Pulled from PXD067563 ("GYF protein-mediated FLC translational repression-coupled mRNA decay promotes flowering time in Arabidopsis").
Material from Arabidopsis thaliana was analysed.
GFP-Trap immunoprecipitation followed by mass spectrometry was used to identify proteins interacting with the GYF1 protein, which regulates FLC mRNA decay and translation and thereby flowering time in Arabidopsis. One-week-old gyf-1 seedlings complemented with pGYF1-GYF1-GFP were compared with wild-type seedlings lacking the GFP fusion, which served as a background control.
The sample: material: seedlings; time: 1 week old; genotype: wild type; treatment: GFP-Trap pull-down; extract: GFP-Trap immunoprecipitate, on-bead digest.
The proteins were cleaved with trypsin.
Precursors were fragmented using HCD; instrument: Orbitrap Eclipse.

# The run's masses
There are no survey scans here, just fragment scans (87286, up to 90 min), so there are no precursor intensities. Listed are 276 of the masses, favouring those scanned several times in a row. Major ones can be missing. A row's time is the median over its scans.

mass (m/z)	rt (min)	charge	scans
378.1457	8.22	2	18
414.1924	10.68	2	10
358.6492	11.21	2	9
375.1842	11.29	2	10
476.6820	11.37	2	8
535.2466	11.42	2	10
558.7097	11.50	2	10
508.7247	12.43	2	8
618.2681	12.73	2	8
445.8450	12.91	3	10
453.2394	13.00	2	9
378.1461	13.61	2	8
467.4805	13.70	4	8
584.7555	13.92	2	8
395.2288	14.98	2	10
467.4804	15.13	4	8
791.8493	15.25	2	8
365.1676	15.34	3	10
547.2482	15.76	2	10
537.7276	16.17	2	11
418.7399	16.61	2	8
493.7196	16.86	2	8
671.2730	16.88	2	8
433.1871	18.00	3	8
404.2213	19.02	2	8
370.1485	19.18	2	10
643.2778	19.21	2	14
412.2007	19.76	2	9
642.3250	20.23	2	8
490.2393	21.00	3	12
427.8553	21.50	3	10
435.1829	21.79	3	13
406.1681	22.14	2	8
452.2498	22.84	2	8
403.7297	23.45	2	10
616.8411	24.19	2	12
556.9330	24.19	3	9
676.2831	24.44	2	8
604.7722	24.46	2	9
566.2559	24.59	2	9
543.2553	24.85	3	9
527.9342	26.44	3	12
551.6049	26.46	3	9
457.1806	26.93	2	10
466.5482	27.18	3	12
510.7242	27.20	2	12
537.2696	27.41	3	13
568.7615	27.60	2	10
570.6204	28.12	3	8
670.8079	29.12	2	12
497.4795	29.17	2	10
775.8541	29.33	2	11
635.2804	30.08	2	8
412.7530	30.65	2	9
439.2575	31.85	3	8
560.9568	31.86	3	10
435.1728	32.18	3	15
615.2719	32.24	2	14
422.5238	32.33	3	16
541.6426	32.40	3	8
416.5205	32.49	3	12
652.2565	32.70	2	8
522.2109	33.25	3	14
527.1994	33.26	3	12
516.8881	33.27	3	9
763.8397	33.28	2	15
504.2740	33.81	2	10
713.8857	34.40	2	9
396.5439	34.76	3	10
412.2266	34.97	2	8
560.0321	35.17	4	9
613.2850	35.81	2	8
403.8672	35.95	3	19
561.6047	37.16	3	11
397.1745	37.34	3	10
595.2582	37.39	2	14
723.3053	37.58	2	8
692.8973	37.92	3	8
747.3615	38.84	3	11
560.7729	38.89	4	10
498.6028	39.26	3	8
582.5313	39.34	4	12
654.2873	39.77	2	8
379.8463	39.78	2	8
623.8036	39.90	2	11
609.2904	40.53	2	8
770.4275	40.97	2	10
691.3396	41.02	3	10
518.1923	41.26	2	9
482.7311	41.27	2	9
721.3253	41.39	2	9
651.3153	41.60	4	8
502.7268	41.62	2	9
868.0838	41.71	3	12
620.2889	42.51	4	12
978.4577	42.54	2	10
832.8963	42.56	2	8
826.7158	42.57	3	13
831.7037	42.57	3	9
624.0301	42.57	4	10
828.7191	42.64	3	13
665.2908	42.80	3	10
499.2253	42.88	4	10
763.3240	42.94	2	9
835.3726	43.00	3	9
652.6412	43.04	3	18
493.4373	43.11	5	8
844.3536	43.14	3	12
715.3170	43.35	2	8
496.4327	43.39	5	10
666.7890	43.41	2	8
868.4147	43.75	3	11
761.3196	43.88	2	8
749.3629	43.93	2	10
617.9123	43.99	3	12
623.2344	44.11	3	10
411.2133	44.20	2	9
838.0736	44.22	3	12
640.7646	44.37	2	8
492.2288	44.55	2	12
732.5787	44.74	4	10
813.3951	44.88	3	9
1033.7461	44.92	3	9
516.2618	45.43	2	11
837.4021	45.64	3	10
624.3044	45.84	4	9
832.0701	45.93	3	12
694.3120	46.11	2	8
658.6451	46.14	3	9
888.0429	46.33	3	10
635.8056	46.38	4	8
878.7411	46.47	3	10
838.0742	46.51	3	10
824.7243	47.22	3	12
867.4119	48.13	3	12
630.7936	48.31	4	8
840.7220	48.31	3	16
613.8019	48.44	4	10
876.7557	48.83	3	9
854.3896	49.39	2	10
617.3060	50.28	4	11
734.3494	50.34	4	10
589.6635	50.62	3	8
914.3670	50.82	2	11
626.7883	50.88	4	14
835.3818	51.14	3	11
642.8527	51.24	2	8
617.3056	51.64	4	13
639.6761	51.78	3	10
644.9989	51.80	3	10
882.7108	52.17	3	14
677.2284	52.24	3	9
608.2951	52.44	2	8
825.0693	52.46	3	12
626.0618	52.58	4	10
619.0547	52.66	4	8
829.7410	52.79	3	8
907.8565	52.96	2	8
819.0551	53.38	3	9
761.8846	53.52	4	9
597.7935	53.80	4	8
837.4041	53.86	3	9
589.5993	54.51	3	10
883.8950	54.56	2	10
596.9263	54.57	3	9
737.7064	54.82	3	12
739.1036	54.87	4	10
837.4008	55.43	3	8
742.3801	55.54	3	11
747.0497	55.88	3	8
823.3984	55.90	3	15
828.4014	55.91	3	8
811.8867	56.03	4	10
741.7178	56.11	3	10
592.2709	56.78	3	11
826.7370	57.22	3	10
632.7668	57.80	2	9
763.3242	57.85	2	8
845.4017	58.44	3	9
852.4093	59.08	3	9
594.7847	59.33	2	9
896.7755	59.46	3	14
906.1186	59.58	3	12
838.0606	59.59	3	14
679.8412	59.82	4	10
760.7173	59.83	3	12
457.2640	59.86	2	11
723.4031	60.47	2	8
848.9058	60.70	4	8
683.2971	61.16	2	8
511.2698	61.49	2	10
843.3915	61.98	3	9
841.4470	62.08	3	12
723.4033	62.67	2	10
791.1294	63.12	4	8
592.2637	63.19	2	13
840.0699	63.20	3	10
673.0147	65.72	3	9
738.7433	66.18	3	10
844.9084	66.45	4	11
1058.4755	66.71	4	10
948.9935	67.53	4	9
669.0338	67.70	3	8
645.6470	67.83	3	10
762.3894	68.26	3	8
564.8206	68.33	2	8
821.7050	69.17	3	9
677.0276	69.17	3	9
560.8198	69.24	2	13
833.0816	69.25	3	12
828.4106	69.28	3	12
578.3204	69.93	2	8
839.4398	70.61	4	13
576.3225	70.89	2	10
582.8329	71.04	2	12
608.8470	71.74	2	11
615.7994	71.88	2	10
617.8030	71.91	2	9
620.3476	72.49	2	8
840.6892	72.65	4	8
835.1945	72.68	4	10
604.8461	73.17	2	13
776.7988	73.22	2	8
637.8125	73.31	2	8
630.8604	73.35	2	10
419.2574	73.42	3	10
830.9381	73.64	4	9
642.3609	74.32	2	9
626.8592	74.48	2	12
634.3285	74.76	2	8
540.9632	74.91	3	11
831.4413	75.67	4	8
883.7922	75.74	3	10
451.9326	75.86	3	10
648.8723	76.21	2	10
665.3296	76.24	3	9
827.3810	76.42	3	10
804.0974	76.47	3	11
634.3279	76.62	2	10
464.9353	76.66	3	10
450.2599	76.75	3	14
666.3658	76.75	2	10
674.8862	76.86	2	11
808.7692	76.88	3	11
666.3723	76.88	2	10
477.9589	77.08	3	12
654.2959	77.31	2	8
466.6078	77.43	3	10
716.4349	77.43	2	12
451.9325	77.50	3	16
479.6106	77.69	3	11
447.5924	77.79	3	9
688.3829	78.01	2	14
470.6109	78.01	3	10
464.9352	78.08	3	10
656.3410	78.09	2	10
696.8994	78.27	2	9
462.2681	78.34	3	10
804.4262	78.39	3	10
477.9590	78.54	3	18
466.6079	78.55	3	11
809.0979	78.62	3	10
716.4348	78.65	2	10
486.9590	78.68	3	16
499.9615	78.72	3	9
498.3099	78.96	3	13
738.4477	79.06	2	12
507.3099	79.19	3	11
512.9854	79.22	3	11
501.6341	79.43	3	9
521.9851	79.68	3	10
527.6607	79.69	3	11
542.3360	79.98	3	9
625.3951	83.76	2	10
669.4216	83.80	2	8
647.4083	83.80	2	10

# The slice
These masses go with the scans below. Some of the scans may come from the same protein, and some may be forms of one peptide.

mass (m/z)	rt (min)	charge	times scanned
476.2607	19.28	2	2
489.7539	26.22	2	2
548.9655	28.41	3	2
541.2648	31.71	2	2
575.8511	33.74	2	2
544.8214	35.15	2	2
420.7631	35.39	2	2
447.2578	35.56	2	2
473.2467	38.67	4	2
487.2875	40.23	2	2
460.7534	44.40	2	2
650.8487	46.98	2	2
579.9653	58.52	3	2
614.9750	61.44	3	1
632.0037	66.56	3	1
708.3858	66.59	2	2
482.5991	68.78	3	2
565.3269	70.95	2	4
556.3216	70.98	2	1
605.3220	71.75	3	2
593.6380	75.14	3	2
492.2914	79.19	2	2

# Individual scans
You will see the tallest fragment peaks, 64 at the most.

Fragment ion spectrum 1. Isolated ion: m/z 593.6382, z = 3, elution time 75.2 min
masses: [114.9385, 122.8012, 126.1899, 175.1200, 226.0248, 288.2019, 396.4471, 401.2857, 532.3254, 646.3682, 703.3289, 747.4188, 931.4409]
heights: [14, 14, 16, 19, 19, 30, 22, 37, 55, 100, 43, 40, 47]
Assigned peaks:
m/z 175.1200: y1
m/z 288.2019: y2
m/z 401.2857: y3
m/z 532.3254: y4
m/z 646.3682: y5
m/z 703.3289: b6
m/z 747.4188: y6
m/z 931.4409: b8
Best match: LPSFEELDTTNMLLR
Match probability: 0.99
From: ATP-dependent Clp protease proteolytic subunit 3, chloroplastic (CLPP3, Q9SXJ6)

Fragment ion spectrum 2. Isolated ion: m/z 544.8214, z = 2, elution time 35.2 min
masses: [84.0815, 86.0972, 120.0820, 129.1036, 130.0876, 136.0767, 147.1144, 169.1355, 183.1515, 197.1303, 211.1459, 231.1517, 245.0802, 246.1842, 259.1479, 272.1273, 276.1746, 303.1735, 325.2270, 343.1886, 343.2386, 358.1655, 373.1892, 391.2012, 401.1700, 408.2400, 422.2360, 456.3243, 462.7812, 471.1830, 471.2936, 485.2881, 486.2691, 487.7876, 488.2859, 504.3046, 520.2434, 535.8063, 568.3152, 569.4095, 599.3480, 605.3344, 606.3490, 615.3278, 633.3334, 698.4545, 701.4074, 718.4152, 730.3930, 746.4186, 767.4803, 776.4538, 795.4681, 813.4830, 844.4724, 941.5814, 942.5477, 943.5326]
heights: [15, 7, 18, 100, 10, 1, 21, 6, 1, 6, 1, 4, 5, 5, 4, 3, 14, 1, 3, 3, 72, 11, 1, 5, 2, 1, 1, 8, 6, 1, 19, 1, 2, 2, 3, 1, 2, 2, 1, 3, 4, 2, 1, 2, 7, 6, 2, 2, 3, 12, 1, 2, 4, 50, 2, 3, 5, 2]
Assigned peaks:
m/z 84.0815: imm(K-NH3)
m/z 86.0972: imm(L/I)
m/z 120.0820: imm(F)
m/z 129.1036: y1-H2O
m/z 130.0876: y1-NH3
m/z 147.1144: y1
m/z 169.1355: int. PV-CO
m/z 183.1515: int. IP-CO
m/z 197.1303: int. PV
m/z 211.1459: int. IP
m/z 245.0802: int. DE
m/z 246.1842: y2
m/z 259.1479: b2-NH3
m/z 276.1746: b2
m/z 325.2270: y3-H2O
m/z 343.2386: y3
m/z 358.1655: int. DEI
m/z 373.1892: b3-H2O
m/z 391.2012: b3
m/z 422.2360: b7(2+)
m/z 456.3243: y4
m/z 462.7812: y8-NH3(2+)
m/z 471.2936: y8(2+)
m/z 520.2434: b4
m/z 569.4095: y5
m/z 605.3344: a5
m/z 615.3278: b5-H2O
m/z 633.3334: b5
m/z 698.4545: y6
m/z 746.4186: b6
m/z 795.4681: y7-H2O
m/z 813.4830: y7
m/z 941.5814: y8
m/z 942.5477: b8
Best match: FKDEIIPVK
Match probability: 0.99
From: 3-ketoacyl-CoA thiolase 2, peroxisomal (PED1, Q56WD9)

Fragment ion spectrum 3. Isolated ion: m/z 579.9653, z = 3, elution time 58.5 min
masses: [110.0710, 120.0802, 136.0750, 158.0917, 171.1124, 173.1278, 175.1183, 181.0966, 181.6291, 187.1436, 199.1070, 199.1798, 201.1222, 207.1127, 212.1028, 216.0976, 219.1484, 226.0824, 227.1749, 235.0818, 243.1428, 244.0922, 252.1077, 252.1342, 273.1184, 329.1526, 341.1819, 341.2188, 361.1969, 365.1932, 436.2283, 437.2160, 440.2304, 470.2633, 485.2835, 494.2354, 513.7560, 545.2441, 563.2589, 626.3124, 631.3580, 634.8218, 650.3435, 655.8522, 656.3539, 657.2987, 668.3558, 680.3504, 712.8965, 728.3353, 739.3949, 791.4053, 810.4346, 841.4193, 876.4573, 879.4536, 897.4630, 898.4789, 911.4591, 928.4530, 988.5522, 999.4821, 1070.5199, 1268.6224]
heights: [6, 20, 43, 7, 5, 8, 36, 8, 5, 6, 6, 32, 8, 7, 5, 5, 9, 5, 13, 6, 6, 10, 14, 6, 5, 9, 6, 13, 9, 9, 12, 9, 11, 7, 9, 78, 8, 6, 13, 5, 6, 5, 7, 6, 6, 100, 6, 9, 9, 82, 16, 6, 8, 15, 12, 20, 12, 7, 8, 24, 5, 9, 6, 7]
Assigned peaks:
m/z 120.0802: imm(F)
m/z 136.0750: imm(Y)
m/z 158.0917: y1-NH3
m/z 171.1124: int. PT-CO
m/z 173.1278: int. SL-CO
m/z 175.1183: y1
m/z 181.0966: int. PT-H2O
m/z 199.1070: int. PT
m/z 199.1798: a2
m/z 201.1222: int. SL
m/z 216.0976: int. NE-CO
m/z 226.0824: int. NE-H2O
m/z 227.1749: b2
m/z 244.0922: int. NE
m/z 273.1184: y2-NH3
m/z 329.1526: y5(2+)
m/z 341.1819: int. PTAA
m/z 341.2188: b3
m/z 437.2160: y3
m/z 470.2633: b4
m/z 494.2354: y4
m/z 626.3124: y12-NH3(2+)
m/z 634.8218: y12(2+)
m/z 650.3435: b6-H2O
m/z 657.2987: y5
m/z 668.3558: b6
m/z 728.3353: y6
m/z 739.3949: b7
m/z 810.4346: b8
m/z 841.4193: y7
m/z 879.4536: b9-H2O
m/z 897.4630: b9
m/z 928.4530: y8
m/z 999.4821: y9
m/z 1070.5199: y10
m/z 1268.6224: y12
Best match: IINEPTAASLAYGFDR
Match probability: 0.99
From: Heat shock 70 kDa protein 6, chloroplastic (HSP70-6, Q9STW6)

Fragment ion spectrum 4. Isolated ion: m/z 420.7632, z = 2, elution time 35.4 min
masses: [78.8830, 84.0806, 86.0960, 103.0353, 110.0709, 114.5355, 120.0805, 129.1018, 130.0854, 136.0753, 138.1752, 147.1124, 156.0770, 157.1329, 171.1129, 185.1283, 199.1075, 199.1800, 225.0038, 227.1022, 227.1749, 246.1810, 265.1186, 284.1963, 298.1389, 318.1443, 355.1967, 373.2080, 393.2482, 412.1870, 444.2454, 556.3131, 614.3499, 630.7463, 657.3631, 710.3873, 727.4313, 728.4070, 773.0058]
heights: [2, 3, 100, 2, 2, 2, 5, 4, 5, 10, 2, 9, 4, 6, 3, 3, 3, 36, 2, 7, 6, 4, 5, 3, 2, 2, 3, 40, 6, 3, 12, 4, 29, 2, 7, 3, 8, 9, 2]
Assigned peaks:
m/z 84.0806: imm(K-NH3)
m/z 86.0960: imm(L/I)
m/z 129.1018: y1-H2O
m/z 130.0854: y1-NH3
m/z 147.1124: y1
m/z 157.1329: int. IA-CO
m/z 171.1129: int. LG
m/z 185.1283: int. IA
m/z 199.1075: int. PE-CO
m/z 199.1800: a2
m/z 227.1022: int. PE
m/z 227.1749: b2
m/z 284.1963: b3
m/z 298.1389: int. APE
m/z 355.1967: y3-H2O
m/z 373.2080: y3
m/z 444.2454: y4
m/z 614.3499: y6
m/z 727.4313: y7
Best match: LLGIAPEK
Match probability: 0.99
From: Acetyl-CoA acetyltransferase 2 (ACCT2, Q8S4Y1)

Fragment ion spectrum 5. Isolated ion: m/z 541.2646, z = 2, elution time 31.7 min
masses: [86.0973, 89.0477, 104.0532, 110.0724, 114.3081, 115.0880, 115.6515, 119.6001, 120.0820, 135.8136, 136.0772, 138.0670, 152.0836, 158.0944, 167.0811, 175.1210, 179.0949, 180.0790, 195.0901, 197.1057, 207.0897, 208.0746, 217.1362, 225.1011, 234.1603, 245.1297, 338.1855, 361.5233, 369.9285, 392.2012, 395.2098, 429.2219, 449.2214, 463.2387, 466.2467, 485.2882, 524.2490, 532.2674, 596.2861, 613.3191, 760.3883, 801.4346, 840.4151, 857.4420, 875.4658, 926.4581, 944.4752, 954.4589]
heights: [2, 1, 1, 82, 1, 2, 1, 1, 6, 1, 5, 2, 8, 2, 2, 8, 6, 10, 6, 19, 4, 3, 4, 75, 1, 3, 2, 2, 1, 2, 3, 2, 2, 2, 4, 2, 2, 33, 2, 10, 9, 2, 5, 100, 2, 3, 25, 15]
Assigned peaks:
m/z 110.0724: imm(H)
m/z 120.0820: imm(F)
m/z 136.0772: imm(Y)
m/z 158.0944: y1-NH3
m/z 175.1210: y1
m/z 197.1057: a2
m/z 207.0897: b2-H2O
m/z 217.1362: int. PF-CO
m/z 225.1011: b2
m/z 245.1297: int. PF
m/z 338.1855: y2
m/z 392.2012: int. PFF
m/z 395.2098: y3
m/z 429.2219: y7(2+)
m/z 449.2214: y4-NH3
m/z 463.2387: int. PFFA
m/z 466.2467: y4
m/z 532.2674: precursor-H2O(2+)
m/z 596.2861: y5-NH3
m/z 613.3191: y5
m/z 760.3883: y6
m/z 840.4151: y7-NH3
m/z 857.4420: y7
m/z 926.4581: y8-H2O
m/z 944.4752: y8
Best match: HSPFFAGYR
Match probability: 0.99
From: Elongation factor Tu, chloroplastic (TUFA, P17745)

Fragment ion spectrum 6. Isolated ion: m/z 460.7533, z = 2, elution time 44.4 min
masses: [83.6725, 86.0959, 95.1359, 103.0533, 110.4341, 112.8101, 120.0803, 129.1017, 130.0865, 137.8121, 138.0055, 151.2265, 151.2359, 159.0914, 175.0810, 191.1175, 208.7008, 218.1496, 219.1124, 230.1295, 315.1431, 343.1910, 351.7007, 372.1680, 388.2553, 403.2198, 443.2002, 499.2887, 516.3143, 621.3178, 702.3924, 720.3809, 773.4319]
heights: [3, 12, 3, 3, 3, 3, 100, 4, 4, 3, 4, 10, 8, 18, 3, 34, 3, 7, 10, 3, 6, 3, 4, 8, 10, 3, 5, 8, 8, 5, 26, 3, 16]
Assigned peaks:
m/z 86.0959: imm(L/I)
m/z 120.0803: imm(F)
m/z 129.1017: y1-H2O
m/z 130.0865: y1-NH3
m/z 159.0914: imm(W)
m/z 191.1175: a2
m/z 218.1496: y2
m/z 219.1124: b2
m/z 315.1431: int. WQ
m/z 343.1910: y6-NH3(2+)
m/z 351.7007: y6(2+)
m/z 372.1680: int. WQG
m/z 388.2553: y4
m/z 443.2002: int. AWQG
m/z 499.2887: y5-NH3
m/z 516.3143: y5
m/z 702.3924: y6
m/z 773.4319: y7
Best match: FAWQGIAK
Match probability: 0.99
From: 5'-3' exoribonuclease 4 (XRN4, Q9FQ04)

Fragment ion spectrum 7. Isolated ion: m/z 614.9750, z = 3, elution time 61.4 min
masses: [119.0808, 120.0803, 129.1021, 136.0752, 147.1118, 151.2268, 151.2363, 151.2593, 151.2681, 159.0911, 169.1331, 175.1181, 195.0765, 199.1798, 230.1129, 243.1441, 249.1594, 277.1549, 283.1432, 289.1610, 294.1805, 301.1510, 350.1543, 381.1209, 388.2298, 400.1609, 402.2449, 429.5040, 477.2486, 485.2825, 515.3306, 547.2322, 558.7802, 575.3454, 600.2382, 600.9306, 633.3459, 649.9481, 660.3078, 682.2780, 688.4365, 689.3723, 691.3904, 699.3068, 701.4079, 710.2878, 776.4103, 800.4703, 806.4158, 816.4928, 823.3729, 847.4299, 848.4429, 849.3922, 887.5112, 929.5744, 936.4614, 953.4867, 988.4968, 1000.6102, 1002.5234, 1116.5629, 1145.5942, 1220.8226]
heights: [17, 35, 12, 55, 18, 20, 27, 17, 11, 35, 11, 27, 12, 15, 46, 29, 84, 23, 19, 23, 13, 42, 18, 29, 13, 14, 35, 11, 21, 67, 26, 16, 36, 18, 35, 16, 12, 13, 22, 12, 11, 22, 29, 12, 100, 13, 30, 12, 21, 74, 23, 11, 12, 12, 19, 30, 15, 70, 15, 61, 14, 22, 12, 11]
Assigned peaks:
m/z 159.0911: imm(W)
m/z 175.1181: y1
m/z 289.1610: y2
m/z 402.2449: y3
m/z 515.3306: y4
m/z 600.2382: b6
m/z 682.2780: b7-NH3
m/z 699.3068: b7
m/z 701.4079: y5
m/z 800.4703: y6
m/z 823.3729: b9-H2O
m/z 887.5112: y7
m/z 1002.5234: y8
Best match: NQDGNAVAADSVWLLNR
Match probability: 0.99
From: Fe(3+)-Zn(2+) purple acid phosphatase 12 (PAP12, Q38924)

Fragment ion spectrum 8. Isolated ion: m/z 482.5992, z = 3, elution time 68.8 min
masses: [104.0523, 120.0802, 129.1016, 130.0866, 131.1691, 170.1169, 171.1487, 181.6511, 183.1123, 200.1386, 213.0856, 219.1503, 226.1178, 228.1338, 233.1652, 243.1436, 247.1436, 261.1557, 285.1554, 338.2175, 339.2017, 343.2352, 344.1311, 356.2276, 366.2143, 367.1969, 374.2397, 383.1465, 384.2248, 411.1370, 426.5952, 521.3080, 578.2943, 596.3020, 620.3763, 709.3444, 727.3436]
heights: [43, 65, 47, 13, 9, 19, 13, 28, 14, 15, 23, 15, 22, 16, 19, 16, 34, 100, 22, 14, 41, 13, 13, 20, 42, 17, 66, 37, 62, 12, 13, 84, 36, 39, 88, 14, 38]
Assigned peaks:
m/z 104.0523: imm(M)
m/z 120.0802: imm(F)
m/z 129.1016: y1-H2O
m/z 130.0866: y1-NH3
m/z 200.1386: a2
m/z 213.0856: int. PD
m/z 219.1503: int. VF-CO
m/z 228.1338: b2
m/z 243.1436: y2-H2O
m/z 247.1436: int. VF
m/z 261.1557: y2
m/z 285.1554: b3
m/z 356.2276: y3-H2O
m/z 366.2143: b4-H2O
m/z 367.1969: b4-NH3
m/z 374.2397: y3
m/z 384.2248: b4
m/z 521.3080: y4
m/z 578.2943: b6-H2O
m/z 596.3020: b6
m/z 620.3763: y5
m/z 727.3436: b7
Best match: QVGVPDMVVFLNK
Match probability: 0.99
From: Elongation factor Tu, chloroplastic (TUFA, P17745)

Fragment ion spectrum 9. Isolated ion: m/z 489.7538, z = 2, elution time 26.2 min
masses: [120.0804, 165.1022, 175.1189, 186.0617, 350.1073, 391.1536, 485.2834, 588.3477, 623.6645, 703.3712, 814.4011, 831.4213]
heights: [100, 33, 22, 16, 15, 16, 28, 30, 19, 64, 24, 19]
Assigned peaks:
m/z 120.0804: imm(F)
m/z 175.1189: y1
m/z 391.1536: b3
m/z 588.3477: y5
m/z 703.3712: y6
m/z 814.4011: y7-NH3
m/z 831.4213: y7
Best match: FQDVSNIR
Match probability: 0.99
From: At1g69680/T6C23_12 (At1g69680, Q94C15)

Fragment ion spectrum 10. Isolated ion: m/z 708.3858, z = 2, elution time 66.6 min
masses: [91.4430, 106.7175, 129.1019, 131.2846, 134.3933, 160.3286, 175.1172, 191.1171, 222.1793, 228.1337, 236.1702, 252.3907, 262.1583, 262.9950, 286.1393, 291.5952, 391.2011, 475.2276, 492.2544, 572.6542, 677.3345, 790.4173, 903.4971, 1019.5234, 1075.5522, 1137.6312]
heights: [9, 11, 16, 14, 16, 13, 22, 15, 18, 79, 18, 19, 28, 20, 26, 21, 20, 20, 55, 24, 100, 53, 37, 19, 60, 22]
Assigned peaks:
m/z 175.1172: y1
m/z 228.1337: b2
m/z 286.1393: int. LGD
m/z 475.2276: y4-NH3
m/z 492.2544: y4
m/z 677.3345: y6
m/z 790.4173: y7
m/z 903.4971: y8
m/z 1075.5522: y10
Best match: LNLGDLIGQPYGR
Match probability: 0.99
From: Putative transferase At1g60990, chloroplastic (At1g60990, Q681Y3)

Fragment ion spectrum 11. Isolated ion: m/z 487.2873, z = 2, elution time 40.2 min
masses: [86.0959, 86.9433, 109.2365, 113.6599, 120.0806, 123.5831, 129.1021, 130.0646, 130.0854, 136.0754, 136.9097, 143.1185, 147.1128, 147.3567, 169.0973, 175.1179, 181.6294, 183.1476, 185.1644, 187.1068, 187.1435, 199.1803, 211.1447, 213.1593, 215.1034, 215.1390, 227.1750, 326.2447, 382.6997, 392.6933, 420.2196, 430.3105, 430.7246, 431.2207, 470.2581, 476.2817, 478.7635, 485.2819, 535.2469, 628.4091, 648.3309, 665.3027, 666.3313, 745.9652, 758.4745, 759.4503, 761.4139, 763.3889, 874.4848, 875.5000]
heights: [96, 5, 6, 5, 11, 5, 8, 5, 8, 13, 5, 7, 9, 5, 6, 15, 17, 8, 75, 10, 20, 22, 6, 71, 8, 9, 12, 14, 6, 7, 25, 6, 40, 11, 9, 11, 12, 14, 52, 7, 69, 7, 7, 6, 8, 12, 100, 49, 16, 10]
Assigned peaks:
m/z 86.0959: imm(L/I)
m/z 175.1179: y1
m/z 185.1644: a2
m/z 199.1803: int. LL-CO
m/z 213.1593: b2
m/z 227.1750: int. LL
m/z 326.2447: b3
m/z 420.2196: y4
m/z 535.2469: y5
m/z 648.3309: y6
m/z 761.4139: y7
Best match: VLLLDSTGR
Match probability: 0.99
From: hypothetical protein (AXX17_At3g04570, A0A384LLQ1)

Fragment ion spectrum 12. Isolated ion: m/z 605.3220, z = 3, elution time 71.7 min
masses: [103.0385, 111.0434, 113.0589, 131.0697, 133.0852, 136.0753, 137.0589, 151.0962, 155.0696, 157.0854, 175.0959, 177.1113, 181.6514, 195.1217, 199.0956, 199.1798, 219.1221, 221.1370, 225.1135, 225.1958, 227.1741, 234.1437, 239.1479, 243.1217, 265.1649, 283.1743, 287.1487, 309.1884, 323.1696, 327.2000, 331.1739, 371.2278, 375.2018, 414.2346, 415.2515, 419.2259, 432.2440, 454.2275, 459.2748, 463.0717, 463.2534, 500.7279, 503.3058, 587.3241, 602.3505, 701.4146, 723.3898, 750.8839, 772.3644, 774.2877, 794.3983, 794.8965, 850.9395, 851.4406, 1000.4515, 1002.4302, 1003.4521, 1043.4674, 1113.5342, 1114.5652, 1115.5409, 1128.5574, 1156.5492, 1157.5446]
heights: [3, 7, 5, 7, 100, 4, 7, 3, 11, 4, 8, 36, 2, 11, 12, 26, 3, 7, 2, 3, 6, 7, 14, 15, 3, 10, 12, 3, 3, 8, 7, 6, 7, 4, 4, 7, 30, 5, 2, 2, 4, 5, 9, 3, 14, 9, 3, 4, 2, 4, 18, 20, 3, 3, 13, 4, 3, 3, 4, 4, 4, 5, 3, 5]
Assigned peaks:
m/z 136.0753: imm(Y)
m/z 199.1798: a2
m/z 227.1741: b2
m/z 234.1437: y2
m/z 414.2346: y4-H2O
m/z 432.2440: y4
m/z 602.3505: y6
m/z 701.4146: y7
m/z 750.8839: y14(2+)
m/z 794.3983: y15(2+)
m/z 794.8965: y15(2+)+i
m/z 850.9395: y16(2+)
m/z 851.4406: y16(2+)+i
m/z 1000.4515: b9
m/z 1113.5342: b10
m/z 1114.5652: y10
Best match: LLSSGELYDIVGIPTSK, carrying a sodium ion in place of a proton (+21.982 Da) at an undetermined site
Match probability: 0.90
From: Probable ribose-5-phosphate isomerase 3, chloroplastic (RPI3, Q9S726)

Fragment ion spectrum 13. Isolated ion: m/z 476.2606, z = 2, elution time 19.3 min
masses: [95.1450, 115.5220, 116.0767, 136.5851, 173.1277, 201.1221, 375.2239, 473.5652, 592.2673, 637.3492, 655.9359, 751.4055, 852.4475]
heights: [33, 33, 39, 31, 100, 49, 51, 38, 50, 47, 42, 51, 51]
Assigned peaks:
m/z 173.1277: a2
m/z 201.1221: b2
m/z 375.2239: y3
m/z 637.3492: y5
m/z 751.4055: y6
m/z 852.4475: y7
Best match: VTNYVVEK
Match probability: 0.99
From: hypothetical protein (AXX17_At3g04570, A0A384LLQ1)

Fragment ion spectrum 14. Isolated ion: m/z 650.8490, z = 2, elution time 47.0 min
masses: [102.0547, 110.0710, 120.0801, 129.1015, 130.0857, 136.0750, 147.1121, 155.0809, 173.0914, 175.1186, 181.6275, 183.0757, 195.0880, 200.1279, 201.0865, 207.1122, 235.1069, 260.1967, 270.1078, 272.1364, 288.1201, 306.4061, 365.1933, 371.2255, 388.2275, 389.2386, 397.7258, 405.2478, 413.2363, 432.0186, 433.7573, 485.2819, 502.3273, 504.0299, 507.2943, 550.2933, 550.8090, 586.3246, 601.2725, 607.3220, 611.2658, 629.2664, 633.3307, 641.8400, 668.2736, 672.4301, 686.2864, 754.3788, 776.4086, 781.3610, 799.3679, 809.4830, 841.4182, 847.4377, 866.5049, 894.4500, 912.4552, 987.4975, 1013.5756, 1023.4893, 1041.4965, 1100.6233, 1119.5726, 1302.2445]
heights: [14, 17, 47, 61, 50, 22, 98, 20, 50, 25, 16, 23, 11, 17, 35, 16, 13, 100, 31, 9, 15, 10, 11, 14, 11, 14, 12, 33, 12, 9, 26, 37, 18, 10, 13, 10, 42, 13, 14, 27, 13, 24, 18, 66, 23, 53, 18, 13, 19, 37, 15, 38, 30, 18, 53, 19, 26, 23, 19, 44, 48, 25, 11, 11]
Assigned peaks:
m/z 102.0547: a1
m/z 110.0710: imm(H)
m/z 120.0801: imm(F)
m/z 129.1015: y1-H2O
m/z 130.0857: y1-NH3
m/z 147.1121: y1
m/z 173.0914: a2
m/z 183.0757: b2-H2O
m/z 195.0880: int. GH
m/z 201.0865: b2
m/z 207.1122: int. SF-CO
m/z 235.1069: int. SF
m/z 260.1967: y2
m/z 270.1078: b3-H2O
m/z 288.1201: b3
m/z 365.1933: int. GHGL
m/z 371.2255: y3-H2O
m/z 389.2386: y3
m/z 405.2478: y7(2+)
m/z 413.2363: int. GLLE
m/z 433.7573: y8(2+)
m/z 502.3273: y4
m/z 507.2943: y9(2+)
m/z 550.8090: y10(2+)
m/z 586.3246: y11(2+)
m/z 601.2725: a6
m/z 611.2658: b6-H2O
m/z 629.2664: b6
m/z 641.8400: precursor-H2O(2+)
m/z 668.2736: b7-H2O
m/z 672.4301: y6
m/z 686.2864: b7
m/z 781.3610: b8-H2O
m/z 799.3679: b8
m/z 809.4830: y7
m/z 866.5049: y8
m/z 894.4500: b9-H2O
m/z 912.4552: b9
m/z 1013.5756: y9
m/z 1023.4893: b10-H2O
m/z 1041.4965: b10
m/z 1100.6233: y10
Best match: EASFGHGLLEIK
Match probability: 0.99
From: Fe(3+)-Zn(2+) purple acid phosphatase 12 (PAP12, Q38924)

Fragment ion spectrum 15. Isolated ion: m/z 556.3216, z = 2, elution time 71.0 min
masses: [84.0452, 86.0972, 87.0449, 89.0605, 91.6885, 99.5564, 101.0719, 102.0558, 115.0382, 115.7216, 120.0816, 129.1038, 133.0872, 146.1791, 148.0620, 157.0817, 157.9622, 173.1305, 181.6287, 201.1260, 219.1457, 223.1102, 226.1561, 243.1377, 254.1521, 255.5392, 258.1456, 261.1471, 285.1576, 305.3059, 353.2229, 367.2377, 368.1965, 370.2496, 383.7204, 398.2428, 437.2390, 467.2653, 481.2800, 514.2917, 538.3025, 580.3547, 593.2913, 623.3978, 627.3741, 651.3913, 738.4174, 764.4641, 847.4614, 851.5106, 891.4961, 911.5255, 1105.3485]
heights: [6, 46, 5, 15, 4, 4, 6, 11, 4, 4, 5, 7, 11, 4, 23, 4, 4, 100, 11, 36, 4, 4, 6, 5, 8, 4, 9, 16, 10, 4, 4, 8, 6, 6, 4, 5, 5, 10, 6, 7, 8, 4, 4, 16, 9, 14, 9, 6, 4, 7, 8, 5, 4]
Assigned peaks:
m/z 84.0452: imm(E-H2O)
m/z 86.0972: imm(L/I)
m/z 102.0558: imm(E)
m/z 148.0620: y1
m/z 173.1305: a2
m/z 201.1260: b2
m/z 243.1377: y2-H2O
m/z 254.1521: int. IGT[-18.0106]
m/z 258.1456: b3
m/z 261.1471: y2
m/z 285.1576: int. VGAG
m/z 353.2229: int. VIGT[-18.0106]
m/z 367.2377: int. IGT[-18.0106]I
m/z 368.1965: b5-H2O
m/z 467.2653: b6-H2O
m/z 514.2917: y5
m/z 580.3547: b7-H2O
m/z 627.3741: y6
m/z 738.4174: b9
m/z 851.5106: b10
m/z 911.5255: y10
Best match: TVGAGVIGT[-18.0106]ILE
Match probability: 0.75
From: Elongation factor Tu, chloroplastic (TUFA, P17745), if the peptide is right

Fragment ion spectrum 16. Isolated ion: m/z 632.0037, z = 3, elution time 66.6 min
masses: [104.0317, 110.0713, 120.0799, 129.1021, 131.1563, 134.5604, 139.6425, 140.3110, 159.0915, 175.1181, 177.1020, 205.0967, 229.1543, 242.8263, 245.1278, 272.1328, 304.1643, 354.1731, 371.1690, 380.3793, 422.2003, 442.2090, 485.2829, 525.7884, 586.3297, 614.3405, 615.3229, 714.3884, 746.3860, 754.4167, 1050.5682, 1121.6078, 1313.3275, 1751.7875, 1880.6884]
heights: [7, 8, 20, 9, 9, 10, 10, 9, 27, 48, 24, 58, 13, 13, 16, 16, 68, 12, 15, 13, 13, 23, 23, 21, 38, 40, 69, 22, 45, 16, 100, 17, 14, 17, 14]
Assigned peaks:
m/z 110.0713: imm(H)
m/z 120.0799: imm(F)
m/z 159.0915: imm(W)
m/z 175.1181: y1
m/z 177.1020: a2
m/z 205.0967: b2
m/z 304.1643: b3
m/z 371.1690: int. PSW
m/z 442.2090: int. PSWA
m/z 525.7884: y9(2+)
m/z 746.3860: y13(2+)
m/z 754.4167: y6
m/z 1050.5682: y9
m/z 1121.6078: y10
Best match: GFVVPSWAPQAEILSHR
Match probability: 0.90
From: UDP-glycosyltransferase 72E2 (UGT72E2, Q9LVR1)

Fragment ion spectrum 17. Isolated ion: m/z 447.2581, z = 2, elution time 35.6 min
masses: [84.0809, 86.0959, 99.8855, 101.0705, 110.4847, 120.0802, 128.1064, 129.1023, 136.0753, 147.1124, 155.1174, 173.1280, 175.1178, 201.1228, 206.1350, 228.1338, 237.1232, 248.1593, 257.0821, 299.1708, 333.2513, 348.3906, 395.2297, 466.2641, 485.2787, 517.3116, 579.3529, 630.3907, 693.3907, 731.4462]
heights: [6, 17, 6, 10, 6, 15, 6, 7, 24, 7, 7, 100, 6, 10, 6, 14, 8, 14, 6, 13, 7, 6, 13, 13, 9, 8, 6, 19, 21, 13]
Assigned peaks:
m/z 84.0809: imm(K-NH3)
m/z 86.0959: imm(L/I)
m/z 120.0802: imm(F)
m/z 129.1023: y1-H2O
m/z 147.1124: y1
m/z 173.1280: a2
m/z 201.1228: b2
m/z 228.1338: int. NL
m/z 248.1593: y2
m/z 299.1708: int. NLA
m/z 395.2297: y3
m/z 466.2641: y4
m/z 579.3529: y5
m/z 693.3907: y6
Best match: TVNLAFTK
Match probability: 0.99
From: Thylakoid lumenal 16.5 kDa protein, chloroplastic (At4g02530, O22773)

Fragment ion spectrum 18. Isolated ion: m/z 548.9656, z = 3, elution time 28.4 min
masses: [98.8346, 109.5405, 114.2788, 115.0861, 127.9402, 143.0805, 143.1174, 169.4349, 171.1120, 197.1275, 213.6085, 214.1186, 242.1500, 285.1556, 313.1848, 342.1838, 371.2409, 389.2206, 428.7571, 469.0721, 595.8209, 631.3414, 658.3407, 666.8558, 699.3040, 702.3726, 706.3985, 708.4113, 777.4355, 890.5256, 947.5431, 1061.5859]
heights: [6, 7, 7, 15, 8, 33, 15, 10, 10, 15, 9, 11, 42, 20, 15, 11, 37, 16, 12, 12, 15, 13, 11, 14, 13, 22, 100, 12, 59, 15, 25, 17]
Assigned peaks:
m/z 115.0861: a2
m/z 143.0805: b2
m/z 143.1174: int. AV-CO
m/z 171.1120: int. AV
m/z 197.1275: int. PV
m/z 214.1186: int. AAA
m/z 242.1500: b3
m/z 285.1556: int. NGL
m/z 313.1848: b4
m/z 371.2409: y3
m/z 389.2206: y7(2+)
m/z 595.8209: y11(2+)
m/z 631.3414: y12(2+)
m/z 658.3407: y13-NH3(2+)
m/z 666.8558: y13(2+)
m/z 702.3726: y14(2+)
m/z 706.3985: y6
m/z 777.4355: y7
m/z 890.5256: y8
m/z 947.5431: y9
m/z 1061.5859: y10
Best match: AAVAAAENGLAPTHPVR
Match probability: 0.99
From: 14-3-3-like protein GF14 epsilon (GRF10, P48347)

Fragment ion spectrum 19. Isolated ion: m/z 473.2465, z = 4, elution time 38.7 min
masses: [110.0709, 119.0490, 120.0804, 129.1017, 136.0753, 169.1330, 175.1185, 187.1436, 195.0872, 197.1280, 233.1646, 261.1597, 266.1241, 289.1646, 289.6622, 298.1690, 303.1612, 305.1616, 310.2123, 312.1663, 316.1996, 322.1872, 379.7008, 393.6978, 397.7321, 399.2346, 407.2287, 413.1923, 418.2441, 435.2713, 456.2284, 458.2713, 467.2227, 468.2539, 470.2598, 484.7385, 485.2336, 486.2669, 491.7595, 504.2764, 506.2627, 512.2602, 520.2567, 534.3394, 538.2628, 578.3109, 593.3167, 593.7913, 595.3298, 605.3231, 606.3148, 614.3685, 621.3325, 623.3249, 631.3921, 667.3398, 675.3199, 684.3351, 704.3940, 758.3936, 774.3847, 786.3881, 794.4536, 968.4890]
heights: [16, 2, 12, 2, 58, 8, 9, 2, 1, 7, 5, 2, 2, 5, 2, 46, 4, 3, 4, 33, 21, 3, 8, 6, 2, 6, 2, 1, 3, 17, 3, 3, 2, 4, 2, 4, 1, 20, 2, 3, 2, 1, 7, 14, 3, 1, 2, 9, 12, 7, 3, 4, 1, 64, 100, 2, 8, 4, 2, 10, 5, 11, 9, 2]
Assigned peaks:
m/z 110.0709: imm(H)
m/z 120.0804: imm(F)
m/z 136.0753: imm(Y)
m/z 175.1185: y1
m/z 266.1241: int. AGH
m/z 413.1923: int. FAGH
m/z 456.2284: y7(2+)
m/z 467.2227: y3
m/z 484.7385: y8(2+)
m/z 506.2627: b4
m/z 520.2567: y9(2+)
m/z 538.2628: y4
m/z 593.7913: y10(2+)
m/z 605.3231: b5
m/z 675.3199: y5
m/z 704.3940: b6
m/z 774.3847: y6
Best match: YKVDVVFAGHVHAYER
Match probability: 0.99
From: Fe(3+)-Zn(2+) purple acid phosphatase 12 (PAP12, Q38924) (or a close relative)
Probable co-eluting peptide: RLESHYPVLFR (3+, m/z 472.93): y2 322.1872, b3 399.2346, y3 435.2713, b4 486.2669, y4 534.3394, b5 623.3249, y5 631.3921, b6 786.3881, y6 794.4536

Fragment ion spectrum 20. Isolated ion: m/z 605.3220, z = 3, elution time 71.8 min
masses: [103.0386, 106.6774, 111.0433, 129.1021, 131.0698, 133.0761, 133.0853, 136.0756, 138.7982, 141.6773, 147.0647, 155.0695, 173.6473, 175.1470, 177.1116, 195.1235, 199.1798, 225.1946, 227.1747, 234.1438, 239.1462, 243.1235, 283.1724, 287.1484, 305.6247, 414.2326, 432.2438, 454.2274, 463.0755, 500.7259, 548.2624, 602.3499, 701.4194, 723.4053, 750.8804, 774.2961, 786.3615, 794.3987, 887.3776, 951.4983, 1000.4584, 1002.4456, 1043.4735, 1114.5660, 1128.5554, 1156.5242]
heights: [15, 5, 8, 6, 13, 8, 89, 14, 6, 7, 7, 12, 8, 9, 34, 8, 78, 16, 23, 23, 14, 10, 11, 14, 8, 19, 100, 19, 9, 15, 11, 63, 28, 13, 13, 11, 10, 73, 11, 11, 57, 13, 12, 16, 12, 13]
Same precursor as scan 12 and at about the same time. The peaks in common include that scan's b9, y2, y4, y6, y7, y10, y14(2+) and y15(2+).
Assigned peaks:
m/z 129.1021: y1-H2O
m/z 136.0756: imm(Y)
m/z 199.1798: a2
m/z 227.1747: b2
m/z 234.1438: y2
m/z 414.2326: y4-H2O
m/z 432.2438: y4
m/z 602.3499: y6
m/z 701.4194: y7
m/z 750.8804: y14(2+)
m/z 794.3987: y15(2+)
m/z 1000.4584: b9
m/z 1114.5660: y10
Best match: LLSSGELYDIVGIPTSK + a sodium ion in place of a proton (+21.982 Da) (site open)
Match probability: 0.90
From: Probable ribose-5-phosphate isomerase 3, chloroplastic (RPI3, Q9S726)

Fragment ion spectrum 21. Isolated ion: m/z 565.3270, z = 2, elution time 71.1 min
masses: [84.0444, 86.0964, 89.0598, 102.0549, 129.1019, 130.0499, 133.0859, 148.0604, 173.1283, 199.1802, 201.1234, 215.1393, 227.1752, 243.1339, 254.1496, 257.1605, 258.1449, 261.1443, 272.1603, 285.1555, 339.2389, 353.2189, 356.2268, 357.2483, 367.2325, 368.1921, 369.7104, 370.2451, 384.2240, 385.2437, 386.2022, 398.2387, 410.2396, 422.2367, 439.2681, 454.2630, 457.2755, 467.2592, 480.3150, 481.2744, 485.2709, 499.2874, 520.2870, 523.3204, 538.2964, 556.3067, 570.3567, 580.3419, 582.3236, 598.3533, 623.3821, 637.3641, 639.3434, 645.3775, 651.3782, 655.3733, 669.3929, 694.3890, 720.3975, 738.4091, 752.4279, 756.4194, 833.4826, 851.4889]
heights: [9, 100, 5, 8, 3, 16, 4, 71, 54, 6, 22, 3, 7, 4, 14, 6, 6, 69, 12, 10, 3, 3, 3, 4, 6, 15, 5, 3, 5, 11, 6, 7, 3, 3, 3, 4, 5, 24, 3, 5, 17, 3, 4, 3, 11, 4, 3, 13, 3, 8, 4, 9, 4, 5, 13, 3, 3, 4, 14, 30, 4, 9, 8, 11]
Assigned peaks:
m/z 84.0444: imm(E-H2O)
m/z 86.0964: imm(L/I)
m/z 102.0549: imm(E)
m/z 130.0499: y1-H2O
m/z 148.0604: y1
m/z 173.1283: a2
m/z 199.1802: int. IL-CO
m/z 201.1234: b2
m/z 215.1393: int. TI
m/z 227.1752: int. IL
m/z 243.1339: y2-H2O
m/z 254.1496: int. IGT-H2O
m/z 258.1449: b3
m/z 261.1443: y2
m/z 272.1603: int. IGT
m/z 285.1555: int. VGAG
m/z 368.1921: b5-H2O
m/z 385.2437: int. IGTI
m/z 386.2022: b5
m/z 457.2755: a6
m/z 467.2592: b6-H2O
m/z 485.2709: b6
m/z 570.3567: a7
m/z 580.3419: b7-H2O
m/z 598.3533: b7
m/z 637.3641: b8-H2O
m/z 645.3775: y6
m/z 655.3733: b8
m/z 738.4091: b9-H2O
m/z 756.4194: b9
m/z 851.4889: b10-H2O
Best match: TVGAGVIGTILE
Match probability: 0.99
From: Elongation factor Tu, chloroplastic (TUFA, P17745)

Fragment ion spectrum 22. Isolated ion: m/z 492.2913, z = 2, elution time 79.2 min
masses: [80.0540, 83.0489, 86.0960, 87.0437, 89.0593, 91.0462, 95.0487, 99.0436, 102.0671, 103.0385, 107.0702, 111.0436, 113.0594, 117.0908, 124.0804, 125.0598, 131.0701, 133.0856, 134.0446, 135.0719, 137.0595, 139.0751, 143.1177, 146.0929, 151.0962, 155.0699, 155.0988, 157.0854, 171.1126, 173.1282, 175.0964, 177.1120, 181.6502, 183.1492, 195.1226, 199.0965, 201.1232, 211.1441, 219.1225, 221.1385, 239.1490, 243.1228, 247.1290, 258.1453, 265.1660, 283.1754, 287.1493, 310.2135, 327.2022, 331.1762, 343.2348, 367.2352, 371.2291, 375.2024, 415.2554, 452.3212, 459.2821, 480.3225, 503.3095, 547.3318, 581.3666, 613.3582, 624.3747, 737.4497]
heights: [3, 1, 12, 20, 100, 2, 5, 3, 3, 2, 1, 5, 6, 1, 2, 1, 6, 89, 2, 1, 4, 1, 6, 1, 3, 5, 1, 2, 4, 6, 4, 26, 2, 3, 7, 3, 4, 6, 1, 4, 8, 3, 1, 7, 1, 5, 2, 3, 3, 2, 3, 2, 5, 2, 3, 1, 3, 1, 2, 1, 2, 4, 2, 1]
Assigned peaks:
m/z 86.0960: imm(L/I)
m/z 134.0446: y1
m/z 173.1282: a2
m/z 201.1232: b2
m/z 247.1290: y2
m/z 258.1453: b3
m/z 343.2348: a4
m/z 371.2291: b4
m/z 581.3666: b6
m/z 613.3582: y6
m/z 737.4497: b8
Best match: SLGIPLVGLD
Match probability: 0.70
From: Probable ribose-5-phosphate isomerase 3, chloroplastic (RPI3, Q9S726), if the peptide is right

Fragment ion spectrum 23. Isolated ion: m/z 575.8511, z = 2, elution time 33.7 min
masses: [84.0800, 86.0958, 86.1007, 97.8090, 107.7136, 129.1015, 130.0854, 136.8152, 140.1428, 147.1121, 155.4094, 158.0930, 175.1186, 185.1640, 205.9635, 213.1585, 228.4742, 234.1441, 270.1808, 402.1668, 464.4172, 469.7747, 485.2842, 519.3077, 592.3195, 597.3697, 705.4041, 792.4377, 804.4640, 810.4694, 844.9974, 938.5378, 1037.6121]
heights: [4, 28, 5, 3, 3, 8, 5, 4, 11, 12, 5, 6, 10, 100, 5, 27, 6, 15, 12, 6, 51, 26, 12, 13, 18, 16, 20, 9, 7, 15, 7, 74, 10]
Assigned peaks:
m/z 84.0800: imm(K-NH3)
m/z 86.0958: imm(L/I)
m/z 129.1015: y1-H2O
m/z 130.0854: y1-NH3
m/z 147.1121: y1
m/z 185.1640: a2
m/z 213.1585: b2
m/z 234.1441: y2
m/z 270.1808: b3
m/z 469.7747: y9(2+)
m/z 519.3077: y10(2+)
m/z 597.3697: y5
m/z 804.4640: b8
m/z 810.4694: y7
m/z 938.5378: y9
m/z 1037.6121: y10
Best match: LVGANVHLISK
Match probability: 0.99
From: Bifunctional D-cysteine desulfhydrase/1-aminocyclopropane-1-carboxylate deaminase, mitochondrial (DCD, F4HYF3)

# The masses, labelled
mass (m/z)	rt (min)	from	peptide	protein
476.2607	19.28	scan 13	VTNYVVEK	hypothetical protein (A0A384LLQ1)
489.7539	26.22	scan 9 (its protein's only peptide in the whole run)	FQDVSNIR	At1g69680/T6C23_12 (Q94C15) (rests on one peptide)
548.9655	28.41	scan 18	AAVAAAENGLAPTHPVR	GRF10
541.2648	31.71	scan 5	HSPFFAGYR	TUFA
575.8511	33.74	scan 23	LVGANVHLISK	DCD
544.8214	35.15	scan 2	FKDEIIPVK	PED1
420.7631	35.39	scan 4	LLGIAPEK	ACCT2
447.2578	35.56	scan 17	TVNLAFTK	At4g02530
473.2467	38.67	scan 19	YKVDVVFAGHVHAYER	PAP12 (or a close relative)
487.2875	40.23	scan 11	VLLLDSTGR	hypothetical protein (A0A384LLQ1)
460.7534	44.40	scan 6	FAWQGIAK	XRN4
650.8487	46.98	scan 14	EASFGHGLLEIK	PAP12
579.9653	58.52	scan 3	IINEPTAASLAYGFDR	HSP70-6
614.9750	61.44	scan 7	NQDGNAVAADSVWLLNR	PAP12
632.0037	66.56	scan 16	GFVVPSWAPQAEILSHR	UGT72E2
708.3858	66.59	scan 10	LNLGDLIGQPYGR	At1g60990
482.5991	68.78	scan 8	QVGVPDMVVFLNK	TUFA
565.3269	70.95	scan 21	TVGAGVIGTILE	TUFA
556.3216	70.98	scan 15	TVGAGVIGT[-18.0106]ILE (uncertain)	TUFA, if the peptide is right
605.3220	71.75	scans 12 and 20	LLSSGELYDIVGIPTSK with a sodium ion in place of a proton (+21.982 Da); the site is not settled	RPI3
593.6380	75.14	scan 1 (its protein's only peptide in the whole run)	LPSFEELDTTNMLLR	CLPP3 (rests on one peptide)
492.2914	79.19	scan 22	SLGIPLVGLD (uncertain)	RPI3, if the peptide is right

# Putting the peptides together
- Scans 5, 8 and 21: 3 peptides of Elongation factor Tu, chloroplastic (TUFA, P17745). These scans cover residues 192-204, 397-405 and 465-476 of its 476 residues. Scan 15 may belong here too.
- Scans 7, 14 and 19: 3 peptides of Fe(3+)-Zn(2+) purple acid phosphatase 12 (PAP12, Q38924). These scans cover residues 347-362, 417-428 and 440-456 of its 469 residues. 1 of the peptides could also come from a close relative.
- Scans 11 and 13: 2 peptides of hypothetical protein (AXX17_At3g04570, A0A384LLQ1). These scans cover residues 260-268 and 661-668 of its 753 residues.